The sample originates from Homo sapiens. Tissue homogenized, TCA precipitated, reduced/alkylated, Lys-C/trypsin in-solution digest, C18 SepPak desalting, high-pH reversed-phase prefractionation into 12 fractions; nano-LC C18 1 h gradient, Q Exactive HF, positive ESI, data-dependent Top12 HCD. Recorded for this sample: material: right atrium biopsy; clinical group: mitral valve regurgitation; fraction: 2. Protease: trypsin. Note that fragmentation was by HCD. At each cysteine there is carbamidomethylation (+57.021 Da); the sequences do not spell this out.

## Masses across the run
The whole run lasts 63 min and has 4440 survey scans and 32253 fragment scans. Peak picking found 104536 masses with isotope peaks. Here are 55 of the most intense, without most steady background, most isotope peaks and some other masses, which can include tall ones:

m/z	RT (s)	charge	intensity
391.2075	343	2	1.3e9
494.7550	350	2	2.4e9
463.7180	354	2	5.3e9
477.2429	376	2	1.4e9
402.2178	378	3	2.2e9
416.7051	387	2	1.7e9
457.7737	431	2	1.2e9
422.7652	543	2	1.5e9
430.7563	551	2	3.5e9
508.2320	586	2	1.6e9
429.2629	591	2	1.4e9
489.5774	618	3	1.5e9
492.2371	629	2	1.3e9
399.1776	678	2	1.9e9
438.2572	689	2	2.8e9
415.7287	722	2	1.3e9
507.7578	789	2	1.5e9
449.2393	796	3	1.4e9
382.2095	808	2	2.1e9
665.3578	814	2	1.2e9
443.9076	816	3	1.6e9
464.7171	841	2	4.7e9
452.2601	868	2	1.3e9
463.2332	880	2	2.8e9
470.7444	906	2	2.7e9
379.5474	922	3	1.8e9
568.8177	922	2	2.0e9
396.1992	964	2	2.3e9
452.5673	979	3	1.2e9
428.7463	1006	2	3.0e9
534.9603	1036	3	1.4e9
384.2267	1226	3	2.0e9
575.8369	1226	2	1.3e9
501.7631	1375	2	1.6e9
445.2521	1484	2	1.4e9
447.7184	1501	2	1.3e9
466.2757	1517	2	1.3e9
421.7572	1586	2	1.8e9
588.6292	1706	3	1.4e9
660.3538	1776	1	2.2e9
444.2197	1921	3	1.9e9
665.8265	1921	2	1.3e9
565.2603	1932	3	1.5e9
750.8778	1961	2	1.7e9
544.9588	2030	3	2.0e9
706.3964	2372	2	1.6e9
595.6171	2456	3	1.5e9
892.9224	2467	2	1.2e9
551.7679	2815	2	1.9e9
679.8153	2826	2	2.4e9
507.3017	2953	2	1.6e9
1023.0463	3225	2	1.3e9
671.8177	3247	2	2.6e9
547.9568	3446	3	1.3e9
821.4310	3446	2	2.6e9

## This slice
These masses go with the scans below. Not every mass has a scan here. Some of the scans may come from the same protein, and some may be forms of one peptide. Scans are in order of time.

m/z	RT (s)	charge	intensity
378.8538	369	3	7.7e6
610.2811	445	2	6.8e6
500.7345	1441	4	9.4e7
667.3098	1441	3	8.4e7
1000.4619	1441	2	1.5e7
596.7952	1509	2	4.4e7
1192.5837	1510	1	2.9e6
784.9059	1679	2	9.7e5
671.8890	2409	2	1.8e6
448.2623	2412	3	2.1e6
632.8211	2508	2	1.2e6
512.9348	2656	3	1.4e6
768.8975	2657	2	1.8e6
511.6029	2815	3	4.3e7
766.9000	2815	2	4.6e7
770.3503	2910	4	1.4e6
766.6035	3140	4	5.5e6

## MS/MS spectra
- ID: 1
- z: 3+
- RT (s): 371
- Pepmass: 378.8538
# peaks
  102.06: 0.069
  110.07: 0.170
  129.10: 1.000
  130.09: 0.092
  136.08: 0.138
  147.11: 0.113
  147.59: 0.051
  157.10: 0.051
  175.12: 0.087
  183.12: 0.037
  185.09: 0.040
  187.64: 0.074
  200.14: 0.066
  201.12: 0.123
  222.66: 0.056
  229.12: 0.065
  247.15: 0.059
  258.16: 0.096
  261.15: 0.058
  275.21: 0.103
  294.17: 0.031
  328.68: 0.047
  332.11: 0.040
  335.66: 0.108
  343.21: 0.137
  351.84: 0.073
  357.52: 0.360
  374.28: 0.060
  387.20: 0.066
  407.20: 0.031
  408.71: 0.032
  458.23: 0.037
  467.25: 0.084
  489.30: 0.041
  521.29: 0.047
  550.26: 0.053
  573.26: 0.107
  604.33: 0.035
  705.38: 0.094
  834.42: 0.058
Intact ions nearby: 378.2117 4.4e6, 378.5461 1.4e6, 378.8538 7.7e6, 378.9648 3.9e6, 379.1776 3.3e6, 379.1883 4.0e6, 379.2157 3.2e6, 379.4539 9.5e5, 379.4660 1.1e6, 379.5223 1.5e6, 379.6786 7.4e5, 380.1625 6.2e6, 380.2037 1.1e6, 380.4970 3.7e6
Assignment: HRVQYEM[Oxidation]R
Confidence: likely
Alternative assignments: SAQGEGDDVKK via the M+1 peak, long shot
More than one peptide fits the precursor and some of the fragments.
From: Small ribosomal subunit protein uS10m (MRPS10, P82664), if the peptide is right
Peak identities for the leading candidate: 357.52 [parent-CH4SO^3], 110.07 [immonium H], 136.08 [immonium Y], 258.16 [y2-CH4SO], 175.12 [y1], 102.06 [immonium E], 387.20 [y3-CH4SO], 261.15 [b4^2], 550.26 [y4-CH4SO], 147.59 [b2^2], 521.29 [b4], 294.17 [b2], 407.20 [b6^2]

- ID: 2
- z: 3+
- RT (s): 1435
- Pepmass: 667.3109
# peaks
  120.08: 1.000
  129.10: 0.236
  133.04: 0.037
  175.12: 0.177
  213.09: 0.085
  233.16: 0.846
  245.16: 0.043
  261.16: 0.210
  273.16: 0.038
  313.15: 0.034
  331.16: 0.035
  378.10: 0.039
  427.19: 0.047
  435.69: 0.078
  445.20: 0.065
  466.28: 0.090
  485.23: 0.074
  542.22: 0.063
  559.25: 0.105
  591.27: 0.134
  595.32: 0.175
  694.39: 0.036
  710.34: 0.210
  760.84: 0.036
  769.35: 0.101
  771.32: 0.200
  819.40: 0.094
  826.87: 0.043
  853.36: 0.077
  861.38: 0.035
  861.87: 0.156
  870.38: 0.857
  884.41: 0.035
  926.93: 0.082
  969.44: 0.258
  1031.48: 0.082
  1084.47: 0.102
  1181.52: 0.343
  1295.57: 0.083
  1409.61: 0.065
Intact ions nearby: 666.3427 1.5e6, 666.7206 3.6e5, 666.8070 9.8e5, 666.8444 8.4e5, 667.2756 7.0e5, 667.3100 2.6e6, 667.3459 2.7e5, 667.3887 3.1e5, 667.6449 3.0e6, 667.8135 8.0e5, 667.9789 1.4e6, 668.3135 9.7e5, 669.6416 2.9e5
Assignment: FLSDKNNPDVCDEYKR
Confidence: near certain
Alternative assignments: none
From: Ankyrin repeat domain-containing protein 1 (ANKRD1, Q15327)
Peak identities: 120.08 [immonium F], 870.38 [y6], 233.16 [a2], 1181.52 [y9], 969.44 [y7], 710.34 [y5], 261.16 [b2], 175.12 [y1], 595.32 [y4], 861.87 [y14-NH3^2], 591.27 [y9^2], 1084.47 [y8], 769.35 [y12^2], 819.40 [b7], 466.28 [y3], 213.09 [int. PD], 1295.57 [y10], 1031.48 [b9], 926.93 [y15^2], 435.69 [y6^2], 485.23 [y7^2], 445.20 [b4-H2O], 1409.61 [y11], 826.87 [y13^2], 133.04 [immonium C(cam)], 760.84 [y12-NH3^2], 861.38 [y14-H2O^2], 331.16 [int. SDK], 313.15 [int. SDK-H2O]

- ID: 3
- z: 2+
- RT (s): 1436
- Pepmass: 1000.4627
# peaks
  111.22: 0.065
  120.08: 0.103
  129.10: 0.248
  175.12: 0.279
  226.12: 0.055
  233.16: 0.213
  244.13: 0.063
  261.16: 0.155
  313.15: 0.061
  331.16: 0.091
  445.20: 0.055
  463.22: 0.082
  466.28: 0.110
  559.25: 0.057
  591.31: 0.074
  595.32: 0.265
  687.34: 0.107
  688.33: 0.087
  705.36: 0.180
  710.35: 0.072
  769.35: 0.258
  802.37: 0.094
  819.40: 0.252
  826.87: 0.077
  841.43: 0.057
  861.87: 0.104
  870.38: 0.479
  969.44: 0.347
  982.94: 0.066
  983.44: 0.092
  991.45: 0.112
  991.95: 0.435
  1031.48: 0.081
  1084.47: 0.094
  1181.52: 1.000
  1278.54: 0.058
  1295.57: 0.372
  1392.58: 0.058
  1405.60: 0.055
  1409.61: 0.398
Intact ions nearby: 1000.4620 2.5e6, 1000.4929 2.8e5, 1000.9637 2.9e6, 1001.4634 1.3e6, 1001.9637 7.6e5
Same neutral mass as scan 2, at another charge and at about the same time. Recurring here: scan 2's y6, y7, y8, y9, y10, y11, y12^2 and y13^2.
Assignment: FLSDKNNPDVCDEYKR
Confidence: near certain
Alternative assignments: none
From: Ankyrin repeat domain-containing protein 1 (ANKRD1, Q15327)
Peak identities: 1181.52 [y9], 870.38 [y6], 991.95 [parent-NH3^2], 1409.61 [y11], 1295.57 [y10], 969.44 [y7], 175.12 [y1], 595.32 [y4], 769.35 [y12^2], 819.40 [b7], 233.16 [a2], 705.36 [b6], 261.16 [b2], 991.45 [parent-H2O^2], 466.28 [y3], 687.34 [b6-H2O], 861.87 [y14-NH3^2], 120.08 [immonium F], 1084.47 [y8], 802.37 [b7-NH3], 331.16 [int. SDK], 688.33 [b6-NH3], 463.22 [b4], 1031.48 [b9], 826.87 [y13^2], 591.31 [b5], 710.35 [y5], 244.13 [int. DK], 313.15 [int. SDK-H2O], 1392.58 [y11-NH3], 1278.54 [y10-NH3], 445.20 [b4-H2O], 1405.60 [b12]

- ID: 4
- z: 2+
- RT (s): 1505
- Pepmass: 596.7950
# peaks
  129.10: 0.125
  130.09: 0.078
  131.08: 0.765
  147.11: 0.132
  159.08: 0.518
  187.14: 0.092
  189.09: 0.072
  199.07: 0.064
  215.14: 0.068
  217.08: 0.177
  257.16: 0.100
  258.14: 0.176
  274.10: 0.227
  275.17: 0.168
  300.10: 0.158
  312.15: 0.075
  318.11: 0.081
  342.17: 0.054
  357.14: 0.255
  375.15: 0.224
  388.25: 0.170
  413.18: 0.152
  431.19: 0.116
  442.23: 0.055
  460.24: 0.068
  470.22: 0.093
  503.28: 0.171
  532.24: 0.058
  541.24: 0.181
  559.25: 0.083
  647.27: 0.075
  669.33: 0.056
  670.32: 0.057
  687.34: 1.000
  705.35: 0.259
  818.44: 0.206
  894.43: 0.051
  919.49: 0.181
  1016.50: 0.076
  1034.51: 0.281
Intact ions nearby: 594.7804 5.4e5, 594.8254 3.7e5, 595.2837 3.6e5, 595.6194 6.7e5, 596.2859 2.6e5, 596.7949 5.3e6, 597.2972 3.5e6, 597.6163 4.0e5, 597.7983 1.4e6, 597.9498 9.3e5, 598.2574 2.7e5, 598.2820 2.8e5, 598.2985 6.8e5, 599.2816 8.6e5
Assignment: SADTLW[Oxidation]DIQK
Confidence: very likely
Alternative assignments: none
From: L-lactate dehydrogenase B chain (LDHB, P07195)
Peak identities: 687.34 [y5-H2O], 131.08 [a2], 159.08 [b2], 1034.51 [y8], 705.35 [y5], 357.14 [b4-H2O], 274.10 [b3], 375.15 [b4], 818.44 [y6], 919.49 [y7], 217.08 [int. DT], 258.14 [y2-NH3], 503.28 [y4], 388.25 [y3], 275.17 [y2], 147.11 [y1], 129.10 [y1-H2O], 431.19 [int. LW[Oxidation]D], 257.16 [y2-H2O], 470.22 [b5-H2O], 187.14 [int. TL-CO], 559.25 [int. W[Oxidation]DIQ], 318.11 [int. W[Oxidation]D], 130.09 [y1-NH3], 1016.50 [y8-H2O], 189.09 [int. DT-CO], 215.14 [int. TL], 199.07 [int. DT-H2O], 532.24 [int. DTLW[Oxidation]]

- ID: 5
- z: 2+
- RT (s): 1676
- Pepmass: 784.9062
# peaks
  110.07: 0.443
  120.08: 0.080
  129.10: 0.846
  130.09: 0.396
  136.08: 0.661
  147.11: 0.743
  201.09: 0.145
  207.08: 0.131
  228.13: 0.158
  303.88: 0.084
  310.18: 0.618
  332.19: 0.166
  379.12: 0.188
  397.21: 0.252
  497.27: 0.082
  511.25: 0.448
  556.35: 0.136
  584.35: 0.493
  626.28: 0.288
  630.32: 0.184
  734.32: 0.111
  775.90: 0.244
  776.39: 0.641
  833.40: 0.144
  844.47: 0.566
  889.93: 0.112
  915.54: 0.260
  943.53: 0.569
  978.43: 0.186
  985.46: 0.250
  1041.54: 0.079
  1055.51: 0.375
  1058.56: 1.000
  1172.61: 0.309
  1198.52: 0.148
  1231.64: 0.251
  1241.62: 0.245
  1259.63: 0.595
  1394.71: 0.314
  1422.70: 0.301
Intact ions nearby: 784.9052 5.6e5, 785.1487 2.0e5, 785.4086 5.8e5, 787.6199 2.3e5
Assignment: RLVNTPYVDNSYK
Confidence: near certain
Alternative assignments: none
From: Serine beta-lactamase-like protein LACTB, mitochondrial (LACTB, P83111)
Peak identities: 1058.56 [b9], 129.10 [y1-H2O], 147.11 [y1], 136.08 [immonium Y], 776.39 [parent-NH3^2], 310.18 [y2], 1259.63 [b11], 943.53 [b8], 844.47 [b7], 584.35 [b5], 511.25 [y4], 130.09 [y1-NH3], 1394.71 [a12], 1172.61 [b10], 1422.70 [b12], 626.28 [y5], 915.54 [a8], 397.21 [y3], 1231.64 [a11], 985.46 [y8], 1241.62 [b11-H2O], 775.90 [parent-H2O^2], 630.32 [b11^2], 556.35 [a5], 1041.54 [b9-NH3]

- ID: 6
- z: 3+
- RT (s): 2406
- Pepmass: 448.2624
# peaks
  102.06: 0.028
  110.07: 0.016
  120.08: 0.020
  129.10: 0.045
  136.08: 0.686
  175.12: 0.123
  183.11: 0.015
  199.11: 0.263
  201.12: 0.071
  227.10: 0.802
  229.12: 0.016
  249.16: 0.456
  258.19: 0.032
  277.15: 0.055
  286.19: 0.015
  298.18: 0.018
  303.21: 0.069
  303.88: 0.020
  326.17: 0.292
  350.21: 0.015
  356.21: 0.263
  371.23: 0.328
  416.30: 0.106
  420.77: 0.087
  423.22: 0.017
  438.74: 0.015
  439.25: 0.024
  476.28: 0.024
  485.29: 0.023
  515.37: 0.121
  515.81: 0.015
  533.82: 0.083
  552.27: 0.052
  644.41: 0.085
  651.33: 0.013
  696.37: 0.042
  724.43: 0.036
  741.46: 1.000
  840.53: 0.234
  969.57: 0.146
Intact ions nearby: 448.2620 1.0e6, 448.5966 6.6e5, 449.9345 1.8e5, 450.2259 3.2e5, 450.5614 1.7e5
Assignment: LYPEVPEVLKR
Confidence: near certain
Alternative assignments: none
From: Magnesium-dependent phosphatase 1 (MDP1, Q86V88)
Peak identities: 741.46 [y6], 227.10 [int. PE], 136.08 [immonium Y], 249.16 [a2], 371.23 [y6^2], 326.17 [int. PEV], 356.21 [y9^3], 199.11 [int. PE-CO], 840.53 [y7], 969.57 [y8], 175.12 [y1], 515.37 [y4], 416.30 [y3], 420.77 [y7^2], 644.41 [y5], 533.82 [y9^2], 201.12 [int. EV-CO], 303.21 [y2], 277.15 [b2], 552.27 [int. PEVPE], 724.43 [y6-NH3], 258.19 [y4^2], 102.06 [immonium E], 439.25 [int. PEVL], 476.28 [y8-H2O^2], 485.29 [y8^2], 423.22 [int. PEVP], 229.12 [int. EV], 286.19 [y2-NH3], 651.33 [int. PEVPEV]

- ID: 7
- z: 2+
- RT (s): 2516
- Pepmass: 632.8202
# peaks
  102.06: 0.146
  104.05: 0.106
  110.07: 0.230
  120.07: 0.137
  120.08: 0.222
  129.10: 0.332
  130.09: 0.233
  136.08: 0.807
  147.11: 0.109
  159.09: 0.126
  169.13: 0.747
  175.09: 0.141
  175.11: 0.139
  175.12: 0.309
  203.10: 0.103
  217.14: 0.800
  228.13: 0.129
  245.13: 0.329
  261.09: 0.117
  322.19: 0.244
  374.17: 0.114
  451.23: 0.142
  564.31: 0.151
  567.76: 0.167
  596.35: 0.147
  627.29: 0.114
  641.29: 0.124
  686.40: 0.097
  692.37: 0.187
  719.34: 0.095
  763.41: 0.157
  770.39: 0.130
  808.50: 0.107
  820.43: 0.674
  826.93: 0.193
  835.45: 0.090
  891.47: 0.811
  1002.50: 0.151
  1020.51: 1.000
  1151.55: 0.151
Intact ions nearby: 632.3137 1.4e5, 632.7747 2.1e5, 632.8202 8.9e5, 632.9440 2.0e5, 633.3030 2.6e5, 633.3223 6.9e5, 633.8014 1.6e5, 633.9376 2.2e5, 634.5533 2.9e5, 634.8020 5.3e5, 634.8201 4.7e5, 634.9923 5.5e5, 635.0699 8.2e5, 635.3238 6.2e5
Assignment: LMEAGAQIEFR
Confidence: near certain
Alternative assignments: none
From: Ankyrin repeat domain-containing protein 1 (ANKRD1, Q15327)
Peak identities: 1020.51 [y9], 891.47 [y8], 217.14 [a2], 820.43 [y7], 245.13 [b2], 175.12 [y1], 322.19 [y2], 120.08 [immonium F], 692.37 [y5], 567.76 [y10-NH3^2], 763.41 [y6], 1151.55 [y10], 564.31 [y4], 1002.50 [y9-H2O], 102.06 [immonium E], 451.23 [y3], 261.09 [int. ME], 374.17 [b3], 104.05 [immonium M]

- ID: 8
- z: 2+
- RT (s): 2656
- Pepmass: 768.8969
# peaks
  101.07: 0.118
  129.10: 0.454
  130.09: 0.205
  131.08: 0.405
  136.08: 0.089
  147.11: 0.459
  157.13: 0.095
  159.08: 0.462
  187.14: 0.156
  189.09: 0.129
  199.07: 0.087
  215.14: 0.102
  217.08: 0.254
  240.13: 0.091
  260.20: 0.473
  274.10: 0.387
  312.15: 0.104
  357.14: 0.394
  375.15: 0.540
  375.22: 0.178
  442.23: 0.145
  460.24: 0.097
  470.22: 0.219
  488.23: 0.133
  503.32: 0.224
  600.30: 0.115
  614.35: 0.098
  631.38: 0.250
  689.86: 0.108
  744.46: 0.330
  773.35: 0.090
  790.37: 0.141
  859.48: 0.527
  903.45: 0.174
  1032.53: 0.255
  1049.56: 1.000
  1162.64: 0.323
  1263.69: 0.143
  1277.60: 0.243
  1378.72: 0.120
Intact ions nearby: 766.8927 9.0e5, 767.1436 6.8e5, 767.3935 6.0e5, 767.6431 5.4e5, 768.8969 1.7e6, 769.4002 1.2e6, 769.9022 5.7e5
Relative to scan 4, the neutral mass is about 344.20 Da heavier. Shared peaks include that scan's b2, b3, b4 and y1. Moved by the same mass: scan 4's y5 to 1049.56 (y8 here), y6 to 1162.64 (y9 here), y7 to 1263.69 (y10 here), y8 to 1378.72 (y11 here).
Assignment: SADTLW[Trp->Kynurenin]DIQKDLK
Confidence: very likely
Alternative assignments: none
From: L-lactate dehydrogenase B chain (LDHB, P07195)
Peak identities: 1049.56 [y8], 375.15 [b4], 859.48 [y7], 260.20 [y2], 159.08 [b2], 147.11 [y1], 129.10 [y1-H2O], 131.08 [a2], 357.14 [b4-H2O], 274.10 [b3], 744.46 [y6], 1162.64 [y9], 1032.53 [y8-NH3], 217.08 [int. DT], 631.38 [y5], 1277.60 [b11], 503.32 [y4], 470.22 [b5-H2O], 130.09 [y1-NH3], 375.22 [y3], 187.14 [int. TL-CO], 1263.69 [y10], 488.23 [b5], 189.09 [int. DT-CO], 1378.72 [y11], 101.07 [immonium Q], 689.86 [y11^2], 215.14 [int. TL], 614.35 [y5-NH3], 460.24 [a5], 199.07 [int. DT-H2O]

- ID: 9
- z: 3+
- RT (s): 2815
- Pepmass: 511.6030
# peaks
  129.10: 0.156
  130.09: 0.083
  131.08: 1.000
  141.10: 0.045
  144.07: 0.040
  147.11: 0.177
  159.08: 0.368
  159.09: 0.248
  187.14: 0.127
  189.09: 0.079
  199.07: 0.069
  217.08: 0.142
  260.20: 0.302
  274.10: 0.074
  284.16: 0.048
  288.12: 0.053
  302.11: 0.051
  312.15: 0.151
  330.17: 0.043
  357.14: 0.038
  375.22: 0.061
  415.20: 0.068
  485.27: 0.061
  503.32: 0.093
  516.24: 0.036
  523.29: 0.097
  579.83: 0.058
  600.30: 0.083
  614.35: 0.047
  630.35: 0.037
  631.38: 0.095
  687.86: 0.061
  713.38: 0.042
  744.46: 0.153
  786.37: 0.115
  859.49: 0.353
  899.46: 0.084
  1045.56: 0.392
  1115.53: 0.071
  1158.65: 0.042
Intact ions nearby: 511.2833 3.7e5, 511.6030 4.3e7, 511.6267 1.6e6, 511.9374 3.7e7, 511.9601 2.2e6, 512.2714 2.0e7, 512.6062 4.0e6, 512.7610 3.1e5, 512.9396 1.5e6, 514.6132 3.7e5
Compared with scan 8, the neutral mass is about 3.99 Da lighter. Recurring here: scan 8's b3, y1, y2, y3, y4, y5, y6 and y7. Shifted by that mass, divided by the ion's charge: that scan's y8 to 1045.56, y9 to 1158.65, y11^2 to 687.86.
Assignment: SADTLWDIQKDLK
Confidence: near certain
Alternative assignments: none
From: L-lactate dehydrogenase B chain (LDHB, P07195)
Peak identities: 131.08 [a2], 1045.56 [y8], 159.08 [b2], 859.49 [y7], 260.20 [y2], 159.09 [immonium W], 147.11 [y1], 129.10 [y1-H2O], 744.46 [y6], 312.15 [int. DTL-H2O], 217.08 [int. DT], 523.29 [y8^2], 631.38 [y5], 503.32 [y4], 130.09 [y1-NH3], 189.09 [int. DT-CO], 274.10 [b3], 199.07 [int. DT-H2O], 415.20 [int. LWD], 485.27 [int. DIQK], 687.86 [y11^2], 375.22 [y3], 579.83 [y9^2], 288.12 [int. ADT], 302.11 [int. WD], 614.35 [y5-NH3], 330.17 [int. DTL], 1158.65 [y9], 357.14 [b4-H2O], 630.35 [y10^2], 516.24 [int. DTLW]

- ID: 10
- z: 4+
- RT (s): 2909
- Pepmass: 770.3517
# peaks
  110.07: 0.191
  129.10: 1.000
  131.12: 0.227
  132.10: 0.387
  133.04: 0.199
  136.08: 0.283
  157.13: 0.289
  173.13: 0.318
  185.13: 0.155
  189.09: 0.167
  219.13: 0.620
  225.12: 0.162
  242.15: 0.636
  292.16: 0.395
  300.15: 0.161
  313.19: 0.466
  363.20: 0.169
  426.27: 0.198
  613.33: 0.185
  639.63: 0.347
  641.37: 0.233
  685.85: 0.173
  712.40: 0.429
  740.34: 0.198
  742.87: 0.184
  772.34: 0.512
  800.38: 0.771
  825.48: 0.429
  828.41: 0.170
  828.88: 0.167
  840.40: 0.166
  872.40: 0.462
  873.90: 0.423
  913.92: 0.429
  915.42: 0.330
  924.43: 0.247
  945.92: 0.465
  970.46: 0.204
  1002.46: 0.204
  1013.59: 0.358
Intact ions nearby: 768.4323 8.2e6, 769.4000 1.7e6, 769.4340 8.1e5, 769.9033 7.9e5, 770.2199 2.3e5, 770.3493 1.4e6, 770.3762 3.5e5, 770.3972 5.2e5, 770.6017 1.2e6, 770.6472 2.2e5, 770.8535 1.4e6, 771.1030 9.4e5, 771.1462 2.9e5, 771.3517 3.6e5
Assignment: IQAIDATDSCIM[Oxidation]SIGFDHM[Oxidation]EGLEHVEK
Confidence: very likely
Alternative assignments: none
From: ATP synthase subunit s, mitochondrial (DMAC2L, Q99766)
Peak identities: 129.10 [y1-H2O], 242.15 [b2], 772.34 [y13^2], 313.19 [b3], 945.92 [y16^2], 872.40 [y15^2], 913.92 [y16-CH4SO^2], 970.46 [y17-CH4SO^2], 1002.46 [y17^2], 133.04 [immonium C(cam)], 426.27 [b4], 740.34 [y13-CH4SO^2], 110.07 [immonium H], 828.41 [b8], 828.88 [y14^2], 840.40 [y15-CH4SO^2], 225.12 [b2-NH3], 300.15 [int. AID]

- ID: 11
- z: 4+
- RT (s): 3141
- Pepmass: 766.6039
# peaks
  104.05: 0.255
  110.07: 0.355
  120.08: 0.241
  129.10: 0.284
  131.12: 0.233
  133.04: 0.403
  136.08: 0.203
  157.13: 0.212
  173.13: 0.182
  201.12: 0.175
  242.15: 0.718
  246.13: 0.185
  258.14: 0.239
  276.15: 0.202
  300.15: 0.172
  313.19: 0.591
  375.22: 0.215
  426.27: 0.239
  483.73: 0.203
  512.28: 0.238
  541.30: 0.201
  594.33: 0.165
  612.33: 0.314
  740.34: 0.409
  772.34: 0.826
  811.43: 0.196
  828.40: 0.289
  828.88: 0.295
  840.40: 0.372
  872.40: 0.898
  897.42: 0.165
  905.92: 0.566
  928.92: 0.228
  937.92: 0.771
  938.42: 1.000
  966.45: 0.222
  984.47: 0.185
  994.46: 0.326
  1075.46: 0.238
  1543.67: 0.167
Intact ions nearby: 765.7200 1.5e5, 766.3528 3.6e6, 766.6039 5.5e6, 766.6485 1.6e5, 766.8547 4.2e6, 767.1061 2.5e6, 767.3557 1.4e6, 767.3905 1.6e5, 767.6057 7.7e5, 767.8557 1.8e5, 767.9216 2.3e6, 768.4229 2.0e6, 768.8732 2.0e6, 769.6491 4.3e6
Assignment: IQAIDATDSCIMSIGFDHM[Oxidation]EGLEHVEK via the M+1 peak
Confidence: very likely
Alternative assignments: none
From: ATP synthase subunit s, mitochondrial (DMAC2L, Q99766)
Peak identities: 938.42 [y16^2+i], 872.40 [y15^2], 772.34 [y13^2], 937.92 [y16^2], 242.15 [b2], 313.19 [b3], 905.92 [y16-CH4SO^2], 740.34 [y13-CH4SO^2], 133.04 [immonium C(cam)], 840.40 [y15-CH4SO^2], 110.07 [immonium H], 994.46 [y17^2], 612.33 [b6], 828.88 [y14^2], 828.40 [b8], 129.10 [y1-H2O], 104.05 [immonium M], 120.08 [immonium F], 258.14 [y2-H2O], 426.27 [b4], 512.28 [y4], 1075.46 [b10], 928.92 [y16-H2O^2], 375.22 [y3], 276.15 [y2], 541.30 [b5], 811.43 [y7], 173.13 [int. SI-CO], 201.12 [int. SI], 300.15 [int. AID], 1543.67 [y13], 897.42 [b9-H2O]

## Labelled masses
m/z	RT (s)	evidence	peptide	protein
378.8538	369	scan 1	HRVQYEM[Oxidation]R (uncertain)	MRPS10, if the peptide is right
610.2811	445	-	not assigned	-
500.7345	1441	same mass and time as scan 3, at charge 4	FLSDKNNPDVCDEYKR	ANKRD1
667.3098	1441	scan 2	FLSDKNNPDVCDEYKR	ANKRD1
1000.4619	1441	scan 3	FLSDKNNPDVCDEYKR	ANKRD1
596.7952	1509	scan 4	SADTLW[Oxidation]DIQK	LDHB
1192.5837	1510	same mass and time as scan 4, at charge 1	SADTLW[Oxidation]DIQK	LDHB
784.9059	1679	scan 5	RLVNTPYVDNSYK	LACTB
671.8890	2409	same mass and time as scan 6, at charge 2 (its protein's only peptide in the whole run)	LYPEVPEVLKR	MDP1 (rests on one peptide)
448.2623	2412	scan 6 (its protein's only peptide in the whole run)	LYPEVPEVLKR	MDP1 (rests on one peptide)
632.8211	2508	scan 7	LMEAGAQIEFR	ANKRD1
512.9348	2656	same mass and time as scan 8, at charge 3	SADTLW[Trp->Kynurenin]DIQKDLK	LDHB
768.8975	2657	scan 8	SADTLW[Trp->Kynurenin]DIQKDLK	LDHB
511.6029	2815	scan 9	SADTLWDIQKDLK	LDHB
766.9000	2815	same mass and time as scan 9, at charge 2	SADTLWDIQKDLK	LDHB
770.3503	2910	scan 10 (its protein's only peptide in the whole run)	IQAIDATDSCIM[Oxidation]SIGFDHM[Oxidation]EGLEHVEK	DMAC2L (rests on one peptide)
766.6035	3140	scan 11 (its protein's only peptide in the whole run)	IQAIDATDSCIMSIGFDHM[Oxidation]EGLEHVEK via the M+1 peak	DMAC2L (rests on one peptide)

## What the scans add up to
- Scans 2, 3 and 7: 2 peptides of Ankyrin repeat domain-containing protein 1 (ANKRD1, Q15327). These scans cover residues 139-154 and 172-182 of its 319 residues.
- Scans 4, 8 and 9: 2 peptides of L-lactate dehydrogenase B chain (LDHB, P07195). These scans cover residues 320-332 of its 334 residues.